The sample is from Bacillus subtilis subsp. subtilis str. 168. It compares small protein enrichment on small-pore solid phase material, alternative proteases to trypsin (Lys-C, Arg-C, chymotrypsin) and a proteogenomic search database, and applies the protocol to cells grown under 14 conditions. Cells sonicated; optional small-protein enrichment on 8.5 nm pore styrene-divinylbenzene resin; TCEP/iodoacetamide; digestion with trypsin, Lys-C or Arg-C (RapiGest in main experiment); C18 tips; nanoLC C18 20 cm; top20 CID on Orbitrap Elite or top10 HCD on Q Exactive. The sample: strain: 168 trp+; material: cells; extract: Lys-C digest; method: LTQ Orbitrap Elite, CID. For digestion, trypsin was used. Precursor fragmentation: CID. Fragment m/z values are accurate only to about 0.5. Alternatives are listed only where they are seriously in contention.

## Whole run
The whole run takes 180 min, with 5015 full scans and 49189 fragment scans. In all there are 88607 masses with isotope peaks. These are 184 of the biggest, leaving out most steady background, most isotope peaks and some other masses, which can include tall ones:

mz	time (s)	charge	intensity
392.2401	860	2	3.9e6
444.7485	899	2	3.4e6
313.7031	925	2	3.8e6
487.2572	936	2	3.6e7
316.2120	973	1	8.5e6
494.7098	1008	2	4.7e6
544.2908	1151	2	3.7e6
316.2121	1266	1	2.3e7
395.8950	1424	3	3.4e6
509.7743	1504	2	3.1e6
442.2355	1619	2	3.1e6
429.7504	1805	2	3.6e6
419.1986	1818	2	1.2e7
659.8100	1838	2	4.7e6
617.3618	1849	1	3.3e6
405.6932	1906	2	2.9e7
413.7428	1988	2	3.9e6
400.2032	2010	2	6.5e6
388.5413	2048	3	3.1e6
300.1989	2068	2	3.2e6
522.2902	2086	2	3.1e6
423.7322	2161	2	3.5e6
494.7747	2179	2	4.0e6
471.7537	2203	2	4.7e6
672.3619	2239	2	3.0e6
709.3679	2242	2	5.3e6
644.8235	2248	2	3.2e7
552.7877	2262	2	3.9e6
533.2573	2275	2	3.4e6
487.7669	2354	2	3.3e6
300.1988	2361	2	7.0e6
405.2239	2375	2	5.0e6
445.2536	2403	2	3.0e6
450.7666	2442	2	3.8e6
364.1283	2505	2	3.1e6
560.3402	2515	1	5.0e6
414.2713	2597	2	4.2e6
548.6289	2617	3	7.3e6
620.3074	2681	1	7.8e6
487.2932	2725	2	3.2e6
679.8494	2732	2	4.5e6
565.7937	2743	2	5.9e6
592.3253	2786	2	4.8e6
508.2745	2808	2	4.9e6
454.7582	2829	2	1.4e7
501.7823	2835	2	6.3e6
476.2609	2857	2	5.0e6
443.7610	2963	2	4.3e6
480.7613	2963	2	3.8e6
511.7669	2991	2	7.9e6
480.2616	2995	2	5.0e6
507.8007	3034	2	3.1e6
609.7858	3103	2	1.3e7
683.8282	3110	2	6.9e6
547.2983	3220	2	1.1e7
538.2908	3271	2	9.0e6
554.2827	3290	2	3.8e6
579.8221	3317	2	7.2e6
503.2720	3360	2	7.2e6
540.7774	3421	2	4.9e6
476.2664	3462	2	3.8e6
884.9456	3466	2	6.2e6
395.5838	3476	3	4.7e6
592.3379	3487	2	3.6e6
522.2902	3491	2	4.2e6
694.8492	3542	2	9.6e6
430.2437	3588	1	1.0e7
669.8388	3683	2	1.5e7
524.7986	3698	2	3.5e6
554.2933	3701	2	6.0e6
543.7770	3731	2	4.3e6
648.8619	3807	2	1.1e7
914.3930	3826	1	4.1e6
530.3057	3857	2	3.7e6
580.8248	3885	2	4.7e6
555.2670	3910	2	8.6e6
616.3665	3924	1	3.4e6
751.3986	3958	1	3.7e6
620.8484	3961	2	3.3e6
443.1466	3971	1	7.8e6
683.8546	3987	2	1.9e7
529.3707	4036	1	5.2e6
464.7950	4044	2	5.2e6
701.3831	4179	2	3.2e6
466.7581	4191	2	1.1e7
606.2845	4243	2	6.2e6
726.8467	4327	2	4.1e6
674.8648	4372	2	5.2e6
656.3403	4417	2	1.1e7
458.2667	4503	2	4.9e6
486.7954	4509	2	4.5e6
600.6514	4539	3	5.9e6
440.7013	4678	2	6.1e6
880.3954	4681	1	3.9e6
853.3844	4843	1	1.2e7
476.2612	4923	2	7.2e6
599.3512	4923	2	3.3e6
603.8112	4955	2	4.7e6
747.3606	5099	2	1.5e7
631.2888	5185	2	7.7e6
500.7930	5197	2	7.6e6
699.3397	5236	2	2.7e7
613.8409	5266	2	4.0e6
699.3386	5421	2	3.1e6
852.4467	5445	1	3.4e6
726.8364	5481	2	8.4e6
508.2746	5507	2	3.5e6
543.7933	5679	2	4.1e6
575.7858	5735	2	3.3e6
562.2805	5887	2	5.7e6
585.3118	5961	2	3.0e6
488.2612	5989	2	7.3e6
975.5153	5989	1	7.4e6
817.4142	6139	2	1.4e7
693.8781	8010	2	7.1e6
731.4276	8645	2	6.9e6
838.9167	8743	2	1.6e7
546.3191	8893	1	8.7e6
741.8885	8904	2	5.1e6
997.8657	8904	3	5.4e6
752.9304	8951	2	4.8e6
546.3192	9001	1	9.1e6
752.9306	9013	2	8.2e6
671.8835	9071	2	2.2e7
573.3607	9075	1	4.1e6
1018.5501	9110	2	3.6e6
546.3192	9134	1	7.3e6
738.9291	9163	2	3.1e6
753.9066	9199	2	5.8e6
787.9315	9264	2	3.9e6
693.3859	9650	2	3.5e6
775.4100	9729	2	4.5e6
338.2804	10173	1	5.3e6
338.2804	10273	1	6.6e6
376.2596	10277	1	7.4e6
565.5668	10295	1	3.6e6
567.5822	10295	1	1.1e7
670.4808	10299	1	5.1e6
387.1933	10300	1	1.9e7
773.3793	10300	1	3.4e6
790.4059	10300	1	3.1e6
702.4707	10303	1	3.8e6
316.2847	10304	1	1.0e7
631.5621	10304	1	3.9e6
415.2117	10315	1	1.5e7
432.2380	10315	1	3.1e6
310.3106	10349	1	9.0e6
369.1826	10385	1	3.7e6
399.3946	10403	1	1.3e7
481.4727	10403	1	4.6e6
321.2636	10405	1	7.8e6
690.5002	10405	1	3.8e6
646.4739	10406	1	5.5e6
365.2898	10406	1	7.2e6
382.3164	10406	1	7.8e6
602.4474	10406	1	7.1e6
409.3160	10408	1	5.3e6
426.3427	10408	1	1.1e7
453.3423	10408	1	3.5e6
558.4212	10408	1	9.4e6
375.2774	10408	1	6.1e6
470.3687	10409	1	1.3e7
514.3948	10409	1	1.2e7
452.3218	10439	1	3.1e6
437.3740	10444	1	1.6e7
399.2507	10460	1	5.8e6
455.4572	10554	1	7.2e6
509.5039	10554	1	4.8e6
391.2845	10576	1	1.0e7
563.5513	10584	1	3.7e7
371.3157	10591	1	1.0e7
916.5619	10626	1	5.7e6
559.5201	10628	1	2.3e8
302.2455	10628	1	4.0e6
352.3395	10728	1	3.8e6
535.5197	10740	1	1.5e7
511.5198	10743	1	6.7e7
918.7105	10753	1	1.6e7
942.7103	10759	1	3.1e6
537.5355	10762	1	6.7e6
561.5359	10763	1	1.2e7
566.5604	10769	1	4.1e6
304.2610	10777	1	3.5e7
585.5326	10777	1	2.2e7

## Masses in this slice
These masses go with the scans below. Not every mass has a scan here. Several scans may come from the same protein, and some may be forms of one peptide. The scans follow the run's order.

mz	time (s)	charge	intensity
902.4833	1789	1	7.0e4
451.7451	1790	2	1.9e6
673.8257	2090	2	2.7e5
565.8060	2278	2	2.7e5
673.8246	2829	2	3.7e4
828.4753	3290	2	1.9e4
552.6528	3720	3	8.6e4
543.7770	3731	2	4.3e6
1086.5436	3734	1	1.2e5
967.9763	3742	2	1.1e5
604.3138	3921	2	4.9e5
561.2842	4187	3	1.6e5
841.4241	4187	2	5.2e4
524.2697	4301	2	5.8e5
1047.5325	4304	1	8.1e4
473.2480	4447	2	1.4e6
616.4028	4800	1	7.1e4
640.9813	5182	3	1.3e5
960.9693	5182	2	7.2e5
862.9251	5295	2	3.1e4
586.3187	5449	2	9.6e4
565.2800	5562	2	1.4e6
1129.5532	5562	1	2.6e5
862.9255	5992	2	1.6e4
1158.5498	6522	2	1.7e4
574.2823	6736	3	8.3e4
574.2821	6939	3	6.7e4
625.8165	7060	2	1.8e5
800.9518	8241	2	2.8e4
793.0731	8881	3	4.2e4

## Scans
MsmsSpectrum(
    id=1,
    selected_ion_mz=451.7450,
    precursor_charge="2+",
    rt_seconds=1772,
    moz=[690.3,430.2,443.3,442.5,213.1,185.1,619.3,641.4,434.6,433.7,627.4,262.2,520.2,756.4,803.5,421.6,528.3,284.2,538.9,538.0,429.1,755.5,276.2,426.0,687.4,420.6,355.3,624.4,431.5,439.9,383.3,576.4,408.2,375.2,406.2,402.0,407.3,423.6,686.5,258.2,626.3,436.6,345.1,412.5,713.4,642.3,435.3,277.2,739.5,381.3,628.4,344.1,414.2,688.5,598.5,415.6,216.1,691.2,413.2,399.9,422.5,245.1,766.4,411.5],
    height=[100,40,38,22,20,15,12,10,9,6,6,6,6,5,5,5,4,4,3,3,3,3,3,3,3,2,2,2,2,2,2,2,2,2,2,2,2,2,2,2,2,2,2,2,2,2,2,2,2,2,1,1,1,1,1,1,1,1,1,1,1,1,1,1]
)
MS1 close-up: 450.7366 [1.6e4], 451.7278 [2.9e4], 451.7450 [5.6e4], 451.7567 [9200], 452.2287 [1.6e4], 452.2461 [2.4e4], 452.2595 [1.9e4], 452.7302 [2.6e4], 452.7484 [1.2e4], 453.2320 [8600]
Sequence: VLAVDEEK
Match probability: 99%
Could also be: none in contention
Matched peaks: [(690.3, "y6"), (442.5, "p-H2O²⁺"), (213.1, "b2"), (185.1, "a2"), (619.3, "y5"), (627.4, "b6"), (520.2, "y4"), (756.4, "b7"), (803.5, "y7"), (284.2, "b3"), (276.2, "y2"), (355.3, "a4"), (383.3, "b4"), (628.4, "b6+i"), (691.2, "y6+i")]

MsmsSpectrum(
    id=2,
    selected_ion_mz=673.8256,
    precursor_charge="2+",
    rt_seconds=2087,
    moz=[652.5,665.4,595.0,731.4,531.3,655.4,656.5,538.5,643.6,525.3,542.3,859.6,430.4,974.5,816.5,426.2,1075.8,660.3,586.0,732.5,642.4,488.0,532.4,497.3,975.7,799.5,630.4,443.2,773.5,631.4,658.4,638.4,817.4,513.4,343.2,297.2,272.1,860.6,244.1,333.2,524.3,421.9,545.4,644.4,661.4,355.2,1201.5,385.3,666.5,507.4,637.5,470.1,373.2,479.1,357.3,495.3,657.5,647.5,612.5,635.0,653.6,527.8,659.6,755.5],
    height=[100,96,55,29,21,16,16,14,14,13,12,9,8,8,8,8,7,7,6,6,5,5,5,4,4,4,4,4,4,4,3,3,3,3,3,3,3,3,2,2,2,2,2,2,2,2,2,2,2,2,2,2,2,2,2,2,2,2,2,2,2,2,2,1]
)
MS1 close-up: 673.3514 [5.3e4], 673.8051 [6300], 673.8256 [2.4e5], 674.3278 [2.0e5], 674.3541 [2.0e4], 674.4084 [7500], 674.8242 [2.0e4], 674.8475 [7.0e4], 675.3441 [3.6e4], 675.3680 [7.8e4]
Sequence: (+43.01)-DITDKAEPTGEK
Match probability: 85%
Could also be: other - 15%
Matched peaks: [(595.0, "y11²⁺"), (731.4, "y7"), (531.3, "y5"), (538.5, "y10²⁺"), (859.6, "y8"), (430.4, "y8²⁺"), (974.5, "y9"), (816.5, "b7"), (660.3, "y6"), (732.5, "y7+i"), (642.4, "y6-H2O"), (488.0, "y9²⁺"), (532.4, "y5+i"), (975.7, "y9+i"), (799.5, "b7-NH3"), (817.4, "b7+i"), (513.4, "y5-H2O"), (272.1, "b2"), (860.6, "y8+i"), (244.1, "a2"), (333.2, "y3"), (661.4, "y6+i")]

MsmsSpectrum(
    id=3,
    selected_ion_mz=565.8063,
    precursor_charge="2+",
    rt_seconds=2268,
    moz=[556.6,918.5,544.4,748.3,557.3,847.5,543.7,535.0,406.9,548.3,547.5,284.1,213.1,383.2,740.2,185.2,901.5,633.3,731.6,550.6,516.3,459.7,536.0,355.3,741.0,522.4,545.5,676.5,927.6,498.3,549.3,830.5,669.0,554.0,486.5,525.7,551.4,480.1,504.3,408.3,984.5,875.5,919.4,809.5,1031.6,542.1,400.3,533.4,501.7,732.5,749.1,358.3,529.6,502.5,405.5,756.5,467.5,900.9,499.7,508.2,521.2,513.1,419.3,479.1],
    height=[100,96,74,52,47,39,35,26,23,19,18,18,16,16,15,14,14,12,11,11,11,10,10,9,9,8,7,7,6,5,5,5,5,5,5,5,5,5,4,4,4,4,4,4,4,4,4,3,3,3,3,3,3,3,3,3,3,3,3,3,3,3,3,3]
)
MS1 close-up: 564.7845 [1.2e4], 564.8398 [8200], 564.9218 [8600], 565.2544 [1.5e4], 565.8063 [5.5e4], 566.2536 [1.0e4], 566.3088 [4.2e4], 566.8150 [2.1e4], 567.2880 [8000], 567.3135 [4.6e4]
Relative to scan 1, the neutral mass is about 228.12 Da heavier. The peaks in common include scan 1's b2, b3, b4 and b7. Moved by the same mass: that scan's y2 to 504.3 (y4 here), y4 to 748.3 (y6 here), y5 to 847.5 (y7 here), y6 to 918.5 (y8 here), y7 to 1031.6 (y9 here).
Sequence: VLAVDEEK(+43.01)GK
Match probability: 90%
Could also be: none in contention
Matched peaks: [(556.6, "p-H2O²⁺"), (918.5, "y8"), (748.3, "y6"), (847.5, "y7"), (284.1, "b3"), (213.1, "b2"), (383.2, "b4"), (185.2, "a2"), (633.3, "y5"), (516.3, "y9²⁺"), (459.7, "y8²⁺"), (355.3, "a4"), (927.6, "b8"), (498.3, "b5"), (504.3, "y4"), (984.5, "b9"), (919.4, "y8+i"), (1031.6, "y9"), (749.1, "y6+i"), (358.3, "y3-NH3"), (756.5, "b7")]

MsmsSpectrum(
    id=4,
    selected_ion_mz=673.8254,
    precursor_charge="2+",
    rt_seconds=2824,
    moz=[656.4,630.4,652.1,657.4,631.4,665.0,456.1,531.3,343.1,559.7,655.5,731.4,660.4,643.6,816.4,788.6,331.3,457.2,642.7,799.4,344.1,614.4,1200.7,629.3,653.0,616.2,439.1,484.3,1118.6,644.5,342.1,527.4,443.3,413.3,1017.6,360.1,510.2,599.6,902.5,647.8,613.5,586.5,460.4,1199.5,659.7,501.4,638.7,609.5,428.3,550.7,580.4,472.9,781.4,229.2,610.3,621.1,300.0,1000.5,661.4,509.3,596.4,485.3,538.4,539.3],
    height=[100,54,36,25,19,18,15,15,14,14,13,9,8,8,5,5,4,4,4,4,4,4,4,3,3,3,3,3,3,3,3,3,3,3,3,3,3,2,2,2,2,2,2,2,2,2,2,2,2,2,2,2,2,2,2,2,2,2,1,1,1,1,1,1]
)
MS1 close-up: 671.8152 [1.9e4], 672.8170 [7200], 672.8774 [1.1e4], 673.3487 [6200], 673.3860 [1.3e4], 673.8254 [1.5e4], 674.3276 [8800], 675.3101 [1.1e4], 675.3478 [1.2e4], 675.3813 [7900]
Same precursor as scan 2, but 12 min later. A modification may sit on another residue here, which would move the fragments between the two sites. Shared peaks include that scan's b7, y5, y6 and y7.
Sequence: DITDK(+43.01)AEPTGEK
Match probability: 90%
Could also be: none in contention
Matched peaks: [(665.0, "p-H2O²⁺"), (531.3, "y5"), (559.7, "y10²⁺"), (731.4, "y7"), (660.4, "y6"), (816.4, "b7"), (799.4, "b7-NH3"), (1118.6, "y10"), (1017.6, "y9"), (902.5, "y8"), (229.2, "b2"), (661.4, "y6+i")]

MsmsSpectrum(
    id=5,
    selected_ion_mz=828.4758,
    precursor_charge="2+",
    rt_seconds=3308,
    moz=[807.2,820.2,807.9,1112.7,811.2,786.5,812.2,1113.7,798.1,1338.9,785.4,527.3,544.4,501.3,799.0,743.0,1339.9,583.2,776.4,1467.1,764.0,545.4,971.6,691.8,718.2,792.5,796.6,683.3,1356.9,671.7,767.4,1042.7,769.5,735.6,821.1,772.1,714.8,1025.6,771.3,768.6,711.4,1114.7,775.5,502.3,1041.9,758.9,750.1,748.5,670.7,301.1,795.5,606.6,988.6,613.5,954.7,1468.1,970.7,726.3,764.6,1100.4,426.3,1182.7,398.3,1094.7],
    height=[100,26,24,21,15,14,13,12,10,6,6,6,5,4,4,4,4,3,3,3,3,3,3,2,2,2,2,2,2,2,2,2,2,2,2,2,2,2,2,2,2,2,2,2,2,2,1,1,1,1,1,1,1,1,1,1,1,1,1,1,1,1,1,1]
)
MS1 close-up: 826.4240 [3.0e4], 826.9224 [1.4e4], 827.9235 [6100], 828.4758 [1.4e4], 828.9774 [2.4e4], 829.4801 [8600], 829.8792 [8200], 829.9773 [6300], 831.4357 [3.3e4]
Sequence: ISLSIRATQAAPEK(+43.01)K
Match probability: 50%
Could also be: ISLSIRATQAAPEKK(+43.01) - 40%
Positional isomers that this scan does not fully resolve.
Matched peaks, taking the likeliest candidate: [(1112.7, "b11"), (1113.7, "b11+i"), (1338.9, "b13"), (527.3, "y4-NH3"), (544.4, "y4"), (1339.9, "b13+i"), (796.6, "y7-H2O")]

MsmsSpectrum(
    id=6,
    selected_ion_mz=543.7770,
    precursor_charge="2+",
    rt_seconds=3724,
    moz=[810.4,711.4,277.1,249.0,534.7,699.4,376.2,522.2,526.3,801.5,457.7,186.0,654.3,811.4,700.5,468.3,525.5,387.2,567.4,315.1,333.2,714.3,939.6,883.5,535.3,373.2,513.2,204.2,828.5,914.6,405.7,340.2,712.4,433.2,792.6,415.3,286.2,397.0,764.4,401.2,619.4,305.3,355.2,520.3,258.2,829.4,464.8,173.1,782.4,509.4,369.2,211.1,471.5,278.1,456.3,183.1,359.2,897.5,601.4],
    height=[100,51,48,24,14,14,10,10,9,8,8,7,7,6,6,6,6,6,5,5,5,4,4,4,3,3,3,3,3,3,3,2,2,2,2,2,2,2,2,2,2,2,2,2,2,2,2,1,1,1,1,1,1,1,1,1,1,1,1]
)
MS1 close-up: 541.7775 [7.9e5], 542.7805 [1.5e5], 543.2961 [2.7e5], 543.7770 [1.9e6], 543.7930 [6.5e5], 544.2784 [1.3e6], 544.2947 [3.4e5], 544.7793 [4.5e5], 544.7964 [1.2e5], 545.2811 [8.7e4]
Sequence: FEVGSVYTGK
Match probability: 99%
Could also be: none in contention
Matched peaks: [(810.4, "y8"), (711.4, "y7"), (277.1, "b2"), (249.0, "a2"), (534.7, "p-H2O²⁺"), (376.2, "b3"), (654.3, "y6"), (811.4, "y8+i"), (468.3, "y4"), (567.4, "y5"), (939.6, "y9"), (883.5, "b8"), (204.2, "y2"), (405.7, "y8²⁺"), (712.4, "y7+i"), (433.2, "b4"), (792.6, "y8-H2O"), (305.3, "y3")]

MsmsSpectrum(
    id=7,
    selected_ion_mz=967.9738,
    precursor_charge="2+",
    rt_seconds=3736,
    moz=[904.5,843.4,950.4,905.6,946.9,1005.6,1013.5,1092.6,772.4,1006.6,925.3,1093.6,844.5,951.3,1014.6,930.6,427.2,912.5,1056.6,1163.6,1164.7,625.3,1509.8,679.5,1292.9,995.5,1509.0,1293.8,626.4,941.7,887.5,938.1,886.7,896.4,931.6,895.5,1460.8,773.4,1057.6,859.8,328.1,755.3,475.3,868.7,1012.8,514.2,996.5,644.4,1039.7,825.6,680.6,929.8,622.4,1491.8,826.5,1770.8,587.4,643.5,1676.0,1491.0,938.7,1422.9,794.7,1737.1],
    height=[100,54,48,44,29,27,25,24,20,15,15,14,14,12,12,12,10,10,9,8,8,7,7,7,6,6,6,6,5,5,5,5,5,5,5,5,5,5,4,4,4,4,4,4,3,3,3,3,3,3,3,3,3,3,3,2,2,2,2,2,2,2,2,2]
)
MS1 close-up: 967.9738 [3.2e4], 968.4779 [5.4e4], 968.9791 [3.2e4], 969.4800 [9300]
Sequence: (+57.02)-AAQVSEEASTPQGFNTLK
Match probability: 75%
Could also be: other - 25%
Matched peaks: [(904.5, "y8"), (843.4, "b8"), (905.6, "y8+i"), (1005.6, "y9"), (1013.5, "b10-H2O"), (1092.6, "y10"), (772.4, "b7"), (1006.6, "y9+i"), (1093.6, "y10+i"), (844.5, "b8+i"), (1014.6, "b10-H2O+i"), (930.6, "b9"), (427.2, "b4"), (912.5, "b9-H2O"), (1163.6, "y11"), (625.3, "b6-H2O"), (679.5, "y6"), (887.5, "y8-NH3"), (931.6, "b9+i"), (1460.8, "b14"), (773.4, "b7+i"), (328.1, "b3"), (755.3, "b7-NH3"), (475.3, "y4"), (868.7, "y16²⁺"), (514.2, "b5"), (825.6, "b8-H2O"), (680.6, "y6+i"), (622.4, "y5"), (1491.8, "y14-NH3"), (1770.8, "b17-H2O"), (643.5, "b6")]

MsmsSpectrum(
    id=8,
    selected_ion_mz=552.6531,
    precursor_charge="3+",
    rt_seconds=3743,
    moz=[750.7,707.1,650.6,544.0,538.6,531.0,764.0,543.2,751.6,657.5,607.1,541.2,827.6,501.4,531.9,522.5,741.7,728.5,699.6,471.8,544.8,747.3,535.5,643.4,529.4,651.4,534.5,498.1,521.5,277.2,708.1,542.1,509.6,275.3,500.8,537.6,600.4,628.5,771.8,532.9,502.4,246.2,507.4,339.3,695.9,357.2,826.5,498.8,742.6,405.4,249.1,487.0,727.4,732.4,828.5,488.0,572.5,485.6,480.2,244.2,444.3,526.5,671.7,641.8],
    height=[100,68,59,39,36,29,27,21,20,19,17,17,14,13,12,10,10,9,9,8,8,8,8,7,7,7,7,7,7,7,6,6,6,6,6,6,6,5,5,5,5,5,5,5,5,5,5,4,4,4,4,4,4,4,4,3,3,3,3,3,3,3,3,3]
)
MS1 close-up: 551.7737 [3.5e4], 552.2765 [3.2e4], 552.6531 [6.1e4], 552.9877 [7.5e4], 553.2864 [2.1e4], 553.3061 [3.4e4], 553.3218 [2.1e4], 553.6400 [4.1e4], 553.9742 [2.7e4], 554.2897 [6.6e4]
Sequence: (+43.01)-ISLSIRATQAAPEKK
Match probability: 80%
Could also be: other - 20%
Matched peaks: [(750.7, "y14²⁺"), (707.1, "y13²⁺"), (650.6, "y12²⁺"), (543.2, "b10²⁺"), (607.1, "y11²⁺"), (501.4, "y4"), (471.8, "y13³⁺"), (643.4, "y6"), (275.3, "y2"), (502.4, "y4+i"), (572.5, "y5"), (244.2, "b2"), (444.3, "b4")]

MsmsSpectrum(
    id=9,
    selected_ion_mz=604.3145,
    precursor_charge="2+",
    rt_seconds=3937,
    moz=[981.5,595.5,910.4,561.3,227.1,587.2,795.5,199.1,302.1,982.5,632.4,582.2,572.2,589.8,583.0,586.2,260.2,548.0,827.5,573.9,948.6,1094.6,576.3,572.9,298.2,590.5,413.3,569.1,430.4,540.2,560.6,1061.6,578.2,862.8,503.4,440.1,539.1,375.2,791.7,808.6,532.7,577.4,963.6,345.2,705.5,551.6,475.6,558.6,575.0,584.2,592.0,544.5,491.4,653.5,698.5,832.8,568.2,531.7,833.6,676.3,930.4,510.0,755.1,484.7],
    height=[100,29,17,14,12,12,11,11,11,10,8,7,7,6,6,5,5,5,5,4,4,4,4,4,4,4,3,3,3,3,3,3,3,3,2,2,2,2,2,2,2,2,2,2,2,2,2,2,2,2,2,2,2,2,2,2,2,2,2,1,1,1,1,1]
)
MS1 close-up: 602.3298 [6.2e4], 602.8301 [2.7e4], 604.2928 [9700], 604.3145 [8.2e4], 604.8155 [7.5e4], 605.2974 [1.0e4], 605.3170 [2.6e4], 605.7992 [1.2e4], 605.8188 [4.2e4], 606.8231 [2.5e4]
Sequence: IIADYEQDLK
Match probability: 99%
Could also be: none in contention
Matched peaks: [(981.5, "y8"), (595.5, "p-H2O²⁺"), (910.4, "y7"), (227.1, "b2"), (795.5, "y6"), (199.1, "a2"), (982.5, "y8+i"), (632.4, "y5"), (260.2, "y2"), (948.6, "b8"), (1094.6, "y9"), (576.3, "b5"), (298.2, "b3"), (413.3, "b4"), (1061.6, "b9"), (503.4, "y4"), (375.2, "y3")]

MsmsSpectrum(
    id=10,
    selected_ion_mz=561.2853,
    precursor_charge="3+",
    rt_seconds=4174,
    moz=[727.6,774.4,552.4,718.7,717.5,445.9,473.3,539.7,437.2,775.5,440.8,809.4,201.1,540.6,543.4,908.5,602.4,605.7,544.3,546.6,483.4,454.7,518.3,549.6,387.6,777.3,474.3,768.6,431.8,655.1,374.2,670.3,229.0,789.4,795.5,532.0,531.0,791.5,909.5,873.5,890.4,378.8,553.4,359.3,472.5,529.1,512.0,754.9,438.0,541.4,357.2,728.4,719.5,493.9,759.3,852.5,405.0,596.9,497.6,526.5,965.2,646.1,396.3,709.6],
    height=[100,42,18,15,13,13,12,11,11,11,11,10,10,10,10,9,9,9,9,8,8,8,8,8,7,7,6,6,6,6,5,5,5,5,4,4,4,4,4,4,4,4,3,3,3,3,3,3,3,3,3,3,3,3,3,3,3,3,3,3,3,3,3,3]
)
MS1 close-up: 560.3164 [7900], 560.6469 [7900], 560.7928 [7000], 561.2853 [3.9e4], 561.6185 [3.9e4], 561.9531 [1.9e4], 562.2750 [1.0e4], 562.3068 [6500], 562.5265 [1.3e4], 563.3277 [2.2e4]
Sequence: DINEHLSVGDEVQVK
Match probability: 99%
Could also be: none in contention
Matched peaks: [(727.6, "y13²⁺"), (774.4, "y7"), (717.5, "y6"), (445.9, "b8-H2O²⁺"), (473.3, "y4"), (437.2, "y8²⁺"), (775.5, "y7+i"), (809.4, "b7"), (201.1, "a2"), (908.5, "b8"), (602.4, "y5"), (605.7, "b11²⁺ or y11²⁺"), (483.4, "b9²⁺"), (454.7, "b8²⁺"), (374.2, "y3"), (670.3, "y12²⁺"), (909.5, "b8+i"), (873.5, "y8"), (890.4, "b8-H2O"), (359.3, "y6²⁺"), (357.2, "y3-NH3")]

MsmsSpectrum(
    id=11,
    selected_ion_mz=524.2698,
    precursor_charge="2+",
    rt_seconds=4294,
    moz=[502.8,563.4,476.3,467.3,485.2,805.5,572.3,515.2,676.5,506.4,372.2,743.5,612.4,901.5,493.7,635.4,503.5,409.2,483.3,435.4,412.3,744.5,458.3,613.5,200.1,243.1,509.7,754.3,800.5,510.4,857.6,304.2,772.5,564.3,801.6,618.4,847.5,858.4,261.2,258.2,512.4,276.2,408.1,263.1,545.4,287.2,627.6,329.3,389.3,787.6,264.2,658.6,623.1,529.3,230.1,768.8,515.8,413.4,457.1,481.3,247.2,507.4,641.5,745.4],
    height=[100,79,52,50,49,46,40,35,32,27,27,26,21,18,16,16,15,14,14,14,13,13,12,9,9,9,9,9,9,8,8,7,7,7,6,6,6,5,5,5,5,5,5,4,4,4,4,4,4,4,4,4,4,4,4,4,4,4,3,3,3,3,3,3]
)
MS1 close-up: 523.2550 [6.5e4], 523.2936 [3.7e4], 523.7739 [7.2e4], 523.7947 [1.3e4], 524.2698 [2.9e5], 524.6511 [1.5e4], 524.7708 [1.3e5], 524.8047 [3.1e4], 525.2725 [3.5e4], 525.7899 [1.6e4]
Sequence: (+43.01)-AQELSSLEK
Match probability: 90%
Could also be: none in contention
Matched peaks: [(563.4, "y5"), (476.3, "y4"), (467.3, "y8²⁺ or b4-H2O"), (485.2, "b4"), (805.5, "y7"), (572.3, "b5"), (515.2, "p-H2O²⁺"), (676.5, "y6"), (372.2, "b3"), (901.5, "b8"), (458.3, "y4-H2O or y8-H2O²⁺"), (243.1, "b2"), (754.3, "b7-H2O"), (772.5, "b7"), (564.3, "y5+i"), (258.2, "y2-H2O"), (276.2, "y2"), (545.4, "y5-H2O"), (389.3, "y3")]

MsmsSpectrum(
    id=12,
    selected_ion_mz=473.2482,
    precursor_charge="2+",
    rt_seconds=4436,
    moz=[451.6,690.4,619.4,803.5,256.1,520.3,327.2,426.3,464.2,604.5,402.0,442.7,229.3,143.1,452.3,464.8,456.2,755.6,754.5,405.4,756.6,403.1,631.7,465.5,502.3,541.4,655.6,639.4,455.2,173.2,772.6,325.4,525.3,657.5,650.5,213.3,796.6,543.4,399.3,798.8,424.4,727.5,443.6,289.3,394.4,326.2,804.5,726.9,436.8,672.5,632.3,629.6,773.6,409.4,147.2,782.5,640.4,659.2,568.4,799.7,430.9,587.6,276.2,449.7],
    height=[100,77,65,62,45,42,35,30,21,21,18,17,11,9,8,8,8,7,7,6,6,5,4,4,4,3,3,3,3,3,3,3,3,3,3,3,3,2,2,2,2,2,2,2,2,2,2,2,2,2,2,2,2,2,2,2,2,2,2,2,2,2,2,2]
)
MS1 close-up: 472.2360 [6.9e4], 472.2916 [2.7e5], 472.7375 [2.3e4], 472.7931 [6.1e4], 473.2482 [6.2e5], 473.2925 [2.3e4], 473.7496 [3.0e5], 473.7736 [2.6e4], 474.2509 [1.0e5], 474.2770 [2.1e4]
Compared with scan 1, the neutral mass is about 43.01 Da heavier. The peaks in common include scan 1's y2, y4, y5, y6 and y7. Moved by the same mass: that scan's b2 to 256.1, b3 to 327.2, b4 to 426.3.
Sequence: (+43.01)-VLAVDEEK
Match probability: 80%
Could also be: other - 20%
Matched peaks: [(690.4, "y6"), (619.4, "y5"), (803.5, "y7"), (256.1, "b2"), (520.3, "y4"), (327.2, "b3"), (426.3, "b4"), (464.2, "p-H2O²⁺"), (402.0, "y7²⁺"), (143.1, "b1"), (405.4, "y3"), (502.3, "y4-H2O"), (541.4, "b5"), (804.5, "y7+i"), (276.2, "y2")]

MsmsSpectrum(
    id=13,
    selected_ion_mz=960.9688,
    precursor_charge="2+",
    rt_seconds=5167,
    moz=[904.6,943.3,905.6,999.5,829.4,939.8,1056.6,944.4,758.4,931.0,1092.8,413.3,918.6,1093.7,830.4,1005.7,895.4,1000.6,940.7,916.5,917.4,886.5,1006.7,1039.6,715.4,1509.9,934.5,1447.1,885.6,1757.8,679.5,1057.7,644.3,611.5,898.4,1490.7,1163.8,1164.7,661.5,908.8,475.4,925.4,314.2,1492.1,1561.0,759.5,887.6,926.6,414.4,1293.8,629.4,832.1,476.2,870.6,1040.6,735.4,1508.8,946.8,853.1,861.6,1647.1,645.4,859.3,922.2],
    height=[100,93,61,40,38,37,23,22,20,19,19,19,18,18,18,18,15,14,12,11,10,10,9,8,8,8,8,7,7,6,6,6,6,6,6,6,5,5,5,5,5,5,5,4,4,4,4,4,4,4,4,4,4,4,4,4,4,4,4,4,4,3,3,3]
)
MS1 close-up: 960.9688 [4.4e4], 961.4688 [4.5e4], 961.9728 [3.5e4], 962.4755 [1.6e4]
Sequence: (+43.01)-AAQVSEEASTPQGFNTLK
Match probability: 90%
Could also be: none in contention
Matched peaks: [(904.6, "y8"), (905.6, "y8+i"), (999.5, "b10-H2O"), (829.4, "b8"), (758.4, "b7"), (1092.8, "y10"), (413.3, "b4"), (830.4, "b8+i"), (1005.7, "y9"), (1000.6, "b10-H2O+i"), (916.5, "b9"), (886.5, "y8-H2O"), (1006.7, "y9+i"), (1757.8, "b17-NH3"), (679.5, "y6"), (898.4, "b9-H2O"), (661.5, "y6-H2O"), (475.4, "y4"), (314.2, "b3"), (759.5, "b7+i"), (414.4, "b4+i"), (629.4, "b6"), (1508.8, "y14")]

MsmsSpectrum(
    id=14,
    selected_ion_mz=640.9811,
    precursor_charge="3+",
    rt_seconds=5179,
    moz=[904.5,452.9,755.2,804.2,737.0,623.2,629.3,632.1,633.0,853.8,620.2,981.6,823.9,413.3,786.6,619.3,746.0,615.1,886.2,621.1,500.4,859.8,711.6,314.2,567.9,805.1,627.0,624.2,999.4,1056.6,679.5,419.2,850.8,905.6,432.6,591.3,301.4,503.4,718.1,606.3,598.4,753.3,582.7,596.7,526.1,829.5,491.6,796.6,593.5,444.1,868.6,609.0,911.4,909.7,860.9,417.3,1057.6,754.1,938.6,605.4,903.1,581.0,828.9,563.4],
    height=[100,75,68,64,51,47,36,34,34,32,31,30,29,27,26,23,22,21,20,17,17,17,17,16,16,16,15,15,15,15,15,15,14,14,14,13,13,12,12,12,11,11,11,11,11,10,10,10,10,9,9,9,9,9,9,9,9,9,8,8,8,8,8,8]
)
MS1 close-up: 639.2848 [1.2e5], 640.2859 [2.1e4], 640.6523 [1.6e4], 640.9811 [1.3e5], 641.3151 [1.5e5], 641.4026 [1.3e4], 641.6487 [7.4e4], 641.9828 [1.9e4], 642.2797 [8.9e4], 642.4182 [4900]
Same neutral mass as scan 13, at another charge and at about the same time. Recurring here: scan 13's b3, b4, b6, y6 and y8.
Sequence: (+43.01)-AAQVSEEASTPQGFNTLK
Match probability: 90%
Could also be: none in contention
Matched peaks: [(904.5, "y8"), (452.9, "y8²⁺"), (755.2, "y14²⁺"), (804.2, "y15²⁺"), (629.3, "b6"), (413.3, "b4"), (500.4, "b5 or b10-H2O²⁺"), (711.6, "y13²⁺"), (314.2, "b3"), (999.4, "b10-H2O"), (679.5, "y6"), (905.6, "y8+i"), (503.4, "y9²⁺"), (868.6, "y16²⁺"), (605.4, "y5-NH3")]

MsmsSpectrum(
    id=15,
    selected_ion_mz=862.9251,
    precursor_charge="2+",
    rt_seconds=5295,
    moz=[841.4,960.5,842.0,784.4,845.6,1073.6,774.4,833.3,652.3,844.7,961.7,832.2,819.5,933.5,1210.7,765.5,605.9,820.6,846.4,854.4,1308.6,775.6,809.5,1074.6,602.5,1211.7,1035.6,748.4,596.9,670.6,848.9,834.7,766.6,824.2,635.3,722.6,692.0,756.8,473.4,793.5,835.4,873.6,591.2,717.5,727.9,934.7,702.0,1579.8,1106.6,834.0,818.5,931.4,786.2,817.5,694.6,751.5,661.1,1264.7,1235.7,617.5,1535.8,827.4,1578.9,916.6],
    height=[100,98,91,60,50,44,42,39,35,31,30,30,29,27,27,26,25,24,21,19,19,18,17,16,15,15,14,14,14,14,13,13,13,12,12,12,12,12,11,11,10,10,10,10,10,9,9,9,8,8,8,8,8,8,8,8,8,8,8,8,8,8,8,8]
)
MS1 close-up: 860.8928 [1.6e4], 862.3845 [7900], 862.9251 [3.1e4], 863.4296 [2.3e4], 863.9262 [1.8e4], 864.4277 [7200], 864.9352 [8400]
Relative to scan 10, the neutral mass is about 43.00 Da heavier. The peaks in common include that scan's y4, y5, y6, y7, y8 and y12²⁺.
Sequence: (+43.01)-DINEHLSVGDEVQVK
Match probability: 65%
Could also be: other - 35%
Matched peaks: [(960.5, "y9"), (784.4, "y14²⁺"), (1073.6, "y10"), (774.4, "y7"), (652.3, "b5"), (961.7, "y9+i"), (933.5, "b8-H2O"), (1210.7, "y11"), (765.5, "b6"), (605.9, "y11²⁺"), (775.6, "y7+i"), (1074.6, "y10+i"), (602.5, "y5"), (1211.7, "y11+i"), (748.4, "b6-NH3"), (670.6, "y12²⁺"), (766.6, "b6+i"), (635.3, "b5-NH3"), (473.4, "y4"), (835.4, "b7-NH3"), (873.6, "y8"), (717.5, "y6"), (1579.8, "b14+i"), (1106.6, "b10-NH3"), (1235.7, "b11-NH3"), (1578.9, "b14")]

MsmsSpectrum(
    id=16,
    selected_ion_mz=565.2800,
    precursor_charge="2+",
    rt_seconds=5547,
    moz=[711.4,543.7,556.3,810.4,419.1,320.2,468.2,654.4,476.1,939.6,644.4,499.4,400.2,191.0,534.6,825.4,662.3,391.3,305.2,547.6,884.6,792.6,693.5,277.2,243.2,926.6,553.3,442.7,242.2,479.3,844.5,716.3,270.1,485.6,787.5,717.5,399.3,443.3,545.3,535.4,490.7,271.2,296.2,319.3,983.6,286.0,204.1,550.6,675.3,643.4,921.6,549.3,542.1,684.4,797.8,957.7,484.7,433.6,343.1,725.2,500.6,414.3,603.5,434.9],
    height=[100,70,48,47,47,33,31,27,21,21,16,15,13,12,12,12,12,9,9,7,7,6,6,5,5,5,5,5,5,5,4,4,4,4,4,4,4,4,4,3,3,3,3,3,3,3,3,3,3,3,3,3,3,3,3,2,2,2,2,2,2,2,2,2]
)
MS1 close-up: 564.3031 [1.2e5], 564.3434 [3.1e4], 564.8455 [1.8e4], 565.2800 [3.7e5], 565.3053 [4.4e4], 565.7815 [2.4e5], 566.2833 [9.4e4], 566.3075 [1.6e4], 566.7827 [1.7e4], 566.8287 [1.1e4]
Relative to scan 6, this peptide measures about 43.01 Da heavier. Shared peaks include that scan's y2, y3, y4, y6, y7, y8 and y9. Moved by the same mass: scan 6's b2 to 320.2, b3 to 419.1, b4 to 476.1, b8 to 926.6.
Sequence: (+43.01)-FEVGSVYTGK
Match probability: 90%
Could also be: none in contention
Matched peaks: [(711.4, "y7"), (556.3, "p-H2O²⁺"), (810.4, "y8"), (419.1, "b3"), (320.2, "b2"), (468.2, "y4"), (654.4, "y6"), (476.1, "b4"), (939.6, "y9"), (644.4, "b6-H2O"), (191.0, "b1"), (825.4, "b7"), (662.3, "b6"), (391.3, "a3"), (305.2, "y3"), (792.6, "y8-H2O"), (693.5, "y7-H2O"), (926.6, "b8"), (545.3, "b5-H2O"), (983.6, "b9"), (204.1, "y2"), (921.6, "y9-H2O"), (549.3, "y5-H2O")]

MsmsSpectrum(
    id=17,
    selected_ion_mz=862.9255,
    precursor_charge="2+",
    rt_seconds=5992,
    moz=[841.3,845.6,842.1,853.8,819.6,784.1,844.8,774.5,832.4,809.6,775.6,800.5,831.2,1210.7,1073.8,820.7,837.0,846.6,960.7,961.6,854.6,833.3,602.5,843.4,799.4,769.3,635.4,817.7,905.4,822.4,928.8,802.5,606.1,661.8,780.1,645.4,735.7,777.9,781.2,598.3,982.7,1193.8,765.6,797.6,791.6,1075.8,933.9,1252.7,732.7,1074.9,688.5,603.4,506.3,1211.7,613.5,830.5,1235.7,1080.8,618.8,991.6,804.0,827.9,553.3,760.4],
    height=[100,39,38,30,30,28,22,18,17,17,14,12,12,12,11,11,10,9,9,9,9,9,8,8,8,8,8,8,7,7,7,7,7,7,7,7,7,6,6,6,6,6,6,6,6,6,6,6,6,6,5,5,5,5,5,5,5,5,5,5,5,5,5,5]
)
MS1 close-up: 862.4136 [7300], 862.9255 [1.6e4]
Sequence: (+43.01)-DINEHLSVGDEVQVK
Match probability: 80%
Could also be: other - 20%
Matched peaks: [(853.8, "p-H2O²⁺"), (784.1, "y14²⁺"), (774.5, "y7"), (1210.7, "y11"), (1073.8, "y10"), (960.7, "y9"), (602.5, "y5"), (635.4, "b5-NH3"), (1193.8, "y11-NH3"), (765.6, "b6"), (1252.7, "b11"), (1074.9, "y10+i"), (1211.7, "y11+i"), (1235.7, "b11-NH3"), (991.6, "b9-NH3")]

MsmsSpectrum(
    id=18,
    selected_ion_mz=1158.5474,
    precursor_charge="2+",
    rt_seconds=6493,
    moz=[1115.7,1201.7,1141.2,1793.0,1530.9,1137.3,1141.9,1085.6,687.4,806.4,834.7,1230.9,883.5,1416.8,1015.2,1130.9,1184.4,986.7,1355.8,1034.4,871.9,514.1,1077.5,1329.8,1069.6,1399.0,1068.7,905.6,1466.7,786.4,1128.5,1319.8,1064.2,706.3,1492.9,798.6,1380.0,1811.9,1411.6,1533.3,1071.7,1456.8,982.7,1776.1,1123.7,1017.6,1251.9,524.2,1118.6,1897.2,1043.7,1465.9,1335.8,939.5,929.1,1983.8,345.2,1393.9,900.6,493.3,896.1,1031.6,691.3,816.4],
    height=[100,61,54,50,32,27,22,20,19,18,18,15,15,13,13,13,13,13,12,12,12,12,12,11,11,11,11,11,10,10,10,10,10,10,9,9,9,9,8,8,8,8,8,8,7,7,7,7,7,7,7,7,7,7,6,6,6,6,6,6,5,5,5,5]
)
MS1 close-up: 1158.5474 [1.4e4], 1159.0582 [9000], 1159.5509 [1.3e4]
Sequence: (+43.01)-EDHVYVNSVDPLAQGGTAWSK
Match probability: 85%
Could also be: other - 15%
Matched peaks: [(1115.7, "y11"), (1201.7, "b10"), (1793.0, "y17"), (1530.9, "y15"), (1085.6, "b20²⁺"), (687.4, "b5"), (834.7, "y8 or b15²⁺"), (1230.9, "y12"), (883.5, "b7-NH3"), (1416.8, "y14"), (1015.2, "y19²⁺"), (1329.8, "y13"), (1069.6, "b9-NH3"), (1068.7, "b9-H2O"), (905.6, "y9"), (786.4, "b6"), (706.3, "y7"), (524.2, "b4"), (1897.2, "b18"), (1465.9, "b13-NH3"), (1393.9, "b12-H2O"), (900.6, "b7"), (816.4, "y8-H2O")]

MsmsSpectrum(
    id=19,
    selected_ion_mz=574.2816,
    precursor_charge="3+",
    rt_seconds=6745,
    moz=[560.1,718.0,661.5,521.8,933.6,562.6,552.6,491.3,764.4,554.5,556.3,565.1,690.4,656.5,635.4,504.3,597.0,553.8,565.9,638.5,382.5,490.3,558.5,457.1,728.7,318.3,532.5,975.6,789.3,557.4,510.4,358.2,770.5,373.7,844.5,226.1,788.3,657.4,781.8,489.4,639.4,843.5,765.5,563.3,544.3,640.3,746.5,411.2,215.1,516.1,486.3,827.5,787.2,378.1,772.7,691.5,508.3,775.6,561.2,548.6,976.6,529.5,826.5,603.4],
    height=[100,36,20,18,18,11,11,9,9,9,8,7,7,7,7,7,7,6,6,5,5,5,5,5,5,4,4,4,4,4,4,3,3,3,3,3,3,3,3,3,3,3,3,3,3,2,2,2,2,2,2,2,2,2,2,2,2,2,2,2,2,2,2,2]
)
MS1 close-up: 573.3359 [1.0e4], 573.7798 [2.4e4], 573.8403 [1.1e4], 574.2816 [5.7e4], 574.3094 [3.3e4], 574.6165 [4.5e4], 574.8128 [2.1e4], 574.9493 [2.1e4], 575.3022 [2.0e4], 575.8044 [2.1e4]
Sequence: (+43.01)-DKLEEWIEMSNRK
Match probability: 80%
Could also be: DK(+43.01)LEEWIEMSNRK - 10%; other - 10%
Positional isomers that this scan does not fully resolve.
Matched peaks, taking the likeliest candidate: [(718.0, "y11²⁺"), (661.5, "y10²⁺"), (521.8, "y12³⁺"), (764.4, "y6"), (635.4, "y5"), (504.3, "y4"), (597.0, "y9²⁺"), (532.5, "y8²⁺"), (844.5, "b6"), (765.5, "y6+i"), (486.3, "y4-H2O")]

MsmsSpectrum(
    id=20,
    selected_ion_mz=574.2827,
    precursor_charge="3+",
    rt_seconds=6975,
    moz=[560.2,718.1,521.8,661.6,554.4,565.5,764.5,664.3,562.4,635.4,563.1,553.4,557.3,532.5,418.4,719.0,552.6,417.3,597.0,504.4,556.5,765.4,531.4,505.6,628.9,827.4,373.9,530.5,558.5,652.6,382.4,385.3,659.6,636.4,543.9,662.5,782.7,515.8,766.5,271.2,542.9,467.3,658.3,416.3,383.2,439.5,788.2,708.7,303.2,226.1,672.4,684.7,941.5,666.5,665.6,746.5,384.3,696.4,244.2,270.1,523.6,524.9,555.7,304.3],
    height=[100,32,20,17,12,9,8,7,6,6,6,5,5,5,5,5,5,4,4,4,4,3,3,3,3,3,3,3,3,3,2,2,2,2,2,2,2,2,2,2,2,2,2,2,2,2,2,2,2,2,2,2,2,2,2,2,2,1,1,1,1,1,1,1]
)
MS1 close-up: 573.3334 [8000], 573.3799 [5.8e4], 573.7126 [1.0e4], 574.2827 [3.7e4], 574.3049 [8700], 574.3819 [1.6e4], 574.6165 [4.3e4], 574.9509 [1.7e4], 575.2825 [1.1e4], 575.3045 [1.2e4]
Sequence: (+43.01)-DKLEEWIEMSNRK
Match probability: 75%
Could also be: DK(+43.01)LEEWIEMSNRK - 10%; other - 15%
Positional isomers that this scan does not fully resolve.
Matched peaks, taking the likeliest candidate: [(718.1, "y11²⁺"), (521.8, "y12³⁺"), (661.6, "y10²⁺"), (764.5, "y6"), (635.4, "y5"), (532.5, "y8²⁺"), (417.3, "y3"), (597.0, "y9²⁺"), (504.4, "y4"), (765.4, "y6+i"), (636.4, "y5+i"), (543.9, "b8²⁺")]

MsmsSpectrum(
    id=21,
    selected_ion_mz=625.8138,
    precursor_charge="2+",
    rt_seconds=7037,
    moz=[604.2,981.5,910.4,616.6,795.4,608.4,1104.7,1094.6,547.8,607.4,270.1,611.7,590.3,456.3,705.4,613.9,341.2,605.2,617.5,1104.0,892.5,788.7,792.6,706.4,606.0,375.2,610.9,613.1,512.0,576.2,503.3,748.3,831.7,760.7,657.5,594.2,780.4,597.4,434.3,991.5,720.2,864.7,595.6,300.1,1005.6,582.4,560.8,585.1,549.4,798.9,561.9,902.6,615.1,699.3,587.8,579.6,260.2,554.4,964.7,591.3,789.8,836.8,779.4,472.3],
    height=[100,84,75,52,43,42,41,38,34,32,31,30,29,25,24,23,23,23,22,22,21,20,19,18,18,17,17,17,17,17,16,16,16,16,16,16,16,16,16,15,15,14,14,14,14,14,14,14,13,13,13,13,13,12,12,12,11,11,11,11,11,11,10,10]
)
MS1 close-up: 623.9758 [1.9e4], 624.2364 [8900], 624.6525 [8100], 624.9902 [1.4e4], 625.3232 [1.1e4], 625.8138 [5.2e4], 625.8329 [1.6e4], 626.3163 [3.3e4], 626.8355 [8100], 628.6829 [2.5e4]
Relative to scan 9, the neutral mass is about 43.00 Da heavier. Recurring here: that scan's y2, y3, y4, y6, y7, y8 and y9. Moved by the same mass: that scan's b2 to 270.1, b3 to 341.2, b4 to 456.3, b8 to 991.5, b9 to 1104.7.
Sequence: (+43.01)-IIADYEQDLK
Match probability: 90%
Could also be: none in contention
Matched peaks: [(981.5, "y8"), (910.4, "y7"), (616.6, "p-H2O²⁺"), (795.4, "y6"), (1104.7, "b9"), (1094.6, "y9"), (547.8, "y9²⁺"), (270.1, "b2"), (456.3, "b4"), (341.2, "b3"), (375.2, "y3"), (503.3, "y4"), (748.3, "b6"), (991.5, "b8"), (260.2, "y2")]

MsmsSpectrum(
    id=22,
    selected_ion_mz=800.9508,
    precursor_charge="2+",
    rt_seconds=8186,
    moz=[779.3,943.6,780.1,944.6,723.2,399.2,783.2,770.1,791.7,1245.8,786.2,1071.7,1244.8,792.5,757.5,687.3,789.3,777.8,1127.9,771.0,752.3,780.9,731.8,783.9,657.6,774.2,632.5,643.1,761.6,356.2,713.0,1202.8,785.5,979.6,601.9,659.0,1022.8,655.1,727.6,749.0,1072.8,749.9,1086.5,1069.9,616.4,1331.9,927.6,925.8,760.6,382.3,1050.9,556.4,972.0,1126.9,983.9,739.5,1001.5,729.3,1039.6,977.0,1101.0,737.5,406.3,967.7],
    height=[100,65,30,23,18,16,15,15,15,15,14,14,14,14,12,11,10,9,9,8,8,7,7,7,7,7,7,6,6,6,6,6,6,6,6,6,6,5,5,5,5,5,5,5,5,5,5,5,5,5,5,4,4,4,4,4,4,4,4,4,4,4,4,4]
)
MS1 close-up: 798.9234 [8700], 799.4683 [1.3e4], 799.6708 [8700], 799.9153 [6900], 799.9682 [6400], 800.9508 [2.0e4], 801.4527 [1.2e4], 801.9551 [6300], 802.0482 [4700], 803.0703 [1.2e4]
Sequence: (+43.01)-ILEMKPDVILASTK
Match probability: 90%
Could also be: none in contention
Matched peaks: [(943.6, "y9"), (944.6, "y9+i"), (723.2, "y13²⁺"), (399.2, "b3"), (1071.7, "y10"), (632.5, "y6"), (1202.8, "y11"), (727.6, "a6"), (1072.8, "y10+i"), (1331.9, "y12"), (737.5, "b6-H2O"), (406.3, "y4")]

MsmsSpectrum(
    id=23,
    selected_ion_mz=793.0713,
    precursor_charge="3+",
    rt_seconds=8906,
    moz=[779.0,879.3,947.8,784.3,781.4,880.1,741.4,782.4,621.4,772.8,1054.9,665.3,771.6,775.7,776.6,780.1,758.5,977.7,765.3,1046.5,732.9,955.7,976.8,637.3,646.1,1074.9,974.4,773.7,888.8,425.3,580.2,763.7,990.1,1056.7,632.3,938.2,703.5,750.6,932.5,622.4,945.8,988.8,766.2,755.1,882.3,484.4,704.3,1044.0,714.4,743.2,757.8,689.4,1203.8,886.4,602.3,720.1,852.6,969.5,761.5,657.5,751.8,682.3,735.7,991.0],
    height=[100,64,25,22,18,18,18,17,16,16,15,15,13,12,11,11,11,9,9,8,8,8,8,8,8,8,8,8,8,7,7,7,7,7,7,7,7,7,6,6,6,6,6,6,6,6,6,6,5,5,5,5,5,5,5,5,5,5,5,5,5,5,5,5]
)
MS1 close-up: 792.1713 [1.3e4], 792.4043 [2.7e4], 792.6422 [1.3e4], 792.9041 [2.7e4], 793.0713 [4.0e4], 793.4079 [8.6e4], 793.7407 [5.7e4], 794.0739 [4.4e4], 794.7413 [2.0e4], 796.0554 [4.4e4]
Sequence: (+43.01)-LLDVHPQGAISFSGKFPDMFK
Match probability: 85%
Could also be: other - 15%
Matched peaks: [(879.3, "y16²⁺"), (947.8, "y17²⁺"), (784.3, "y6"), (741.4, "y20³⁺"), (621.4, "b5"), (1054.9, "y19²⁺"), (665.3, "y18³⁺"), (976.8, "b18²⁺"), (637.3, "y5"), (974.4, "b9"), (425.3, "y3"), (622.4, "b5+i"), (484.4, "b4"), (886.4, "b8-NH3"), (602.3, "y10²⁺"), (969.5, "y8")]

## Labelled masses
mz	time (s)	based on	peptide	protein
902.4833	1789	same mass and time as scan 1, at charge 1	VLAVDEEK	yugI
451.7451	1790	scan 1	VLAVDEEK	yugI
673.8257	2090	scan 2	(+43.01)-DITDKAEPTGEK	feuA
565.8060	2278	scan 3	VLAVDEEK(+43.01)GK	yugI
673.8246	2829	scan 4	DITDK(+43.01)AEPTGEK	feuA
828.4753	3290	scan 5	ISLSIRATQAAPEK(+43.01)K (site uncertain)	yugI
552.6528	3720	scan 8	(+43.01)-ISLSIRATQAAPEKK (uncertain)	yugI, if the peptide is right
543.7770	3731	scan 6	FEVGSVYTGK	yugI
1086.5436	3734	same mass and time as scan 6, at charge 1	FEVGSVYTGK	yugI
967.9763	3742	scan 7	(+57.02)-AAQVSEEASTPQGFNTLK (uncertain)	yugI, if the peptide is right
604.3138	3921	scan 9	IIADYEQDLK	feuA
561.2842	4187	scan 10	DINEHLSVGDEVQVK	yugI
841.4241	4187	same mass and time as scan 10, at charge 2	DINEHLSVGDEVQVK	yugI
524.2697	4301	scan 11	(+43.01)-AQELSSLEK	feuA
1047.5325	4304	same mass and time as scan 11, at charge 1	(+43.01)-AQELSSLEK	feuA
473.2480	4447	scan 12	(+43.01)-VLAVDEEK (uncertain)	yugI, if the peptide is right
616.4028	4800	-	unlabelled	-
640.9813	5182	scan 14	(+43.01)-AAQVSEEASTPQGFNTLK	yugI
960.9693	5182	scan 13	(+43.01)-AAQVSEEASTPQGFNTLK	yugI
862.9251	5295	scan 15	(+43.01)-DINEHLSVGDEVQVK (uncertain)	yugI, if the peptide is right
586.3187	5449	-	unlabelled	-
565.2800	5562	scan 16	(+43.01)-FEVGSVYTGK	yugI
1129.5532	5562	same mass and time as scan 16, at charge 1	(+43.01)-FEVGSVYTGK	yugI
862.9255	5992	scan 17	(+43.01)-DINEHLSVGDEVQVK (uncertain)	yugI, if the peptide is right
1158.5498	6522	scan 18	(+43.01)-EDHVYVNSVDPLAQGGTAWSK	feuA
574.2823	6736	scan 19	(+43.01)-DKLEEWIEMSNRK (site uncertain)	yugI
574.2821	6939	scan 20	(+43.01)-DKLEEWIEMSNRK (site uncertain)	yugI
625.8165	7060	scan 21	(+43.01)-IIADYEQDLK	feuA
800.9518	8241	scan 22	(+43.01)-ILEMKPDVILASTK	feuA
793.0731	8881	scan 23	(+43.01)-LLDVHPQGAISFSGKFPDMFK	feuA

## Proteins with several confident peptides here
- Scans 1, 3, 5, 6, 10, 13, 14, 16, 19 and 20: 7 peptides of General stress protein 13 (yugI, P80870). These scans cover residues 5-14, 47-86 and 95-125 of its 130 residues. Scans 7, 8, 12, 15 and 17 may belong here too.
- Scans 2, 4, 9, 11, 18, 21, 22 and 23: 6 peptides of Iron-uptake system-binding protein (feuA, P40409). These scans cover residues 71-103, 111-124, 169-178, 233-241 and 283-303 of its 317 residues.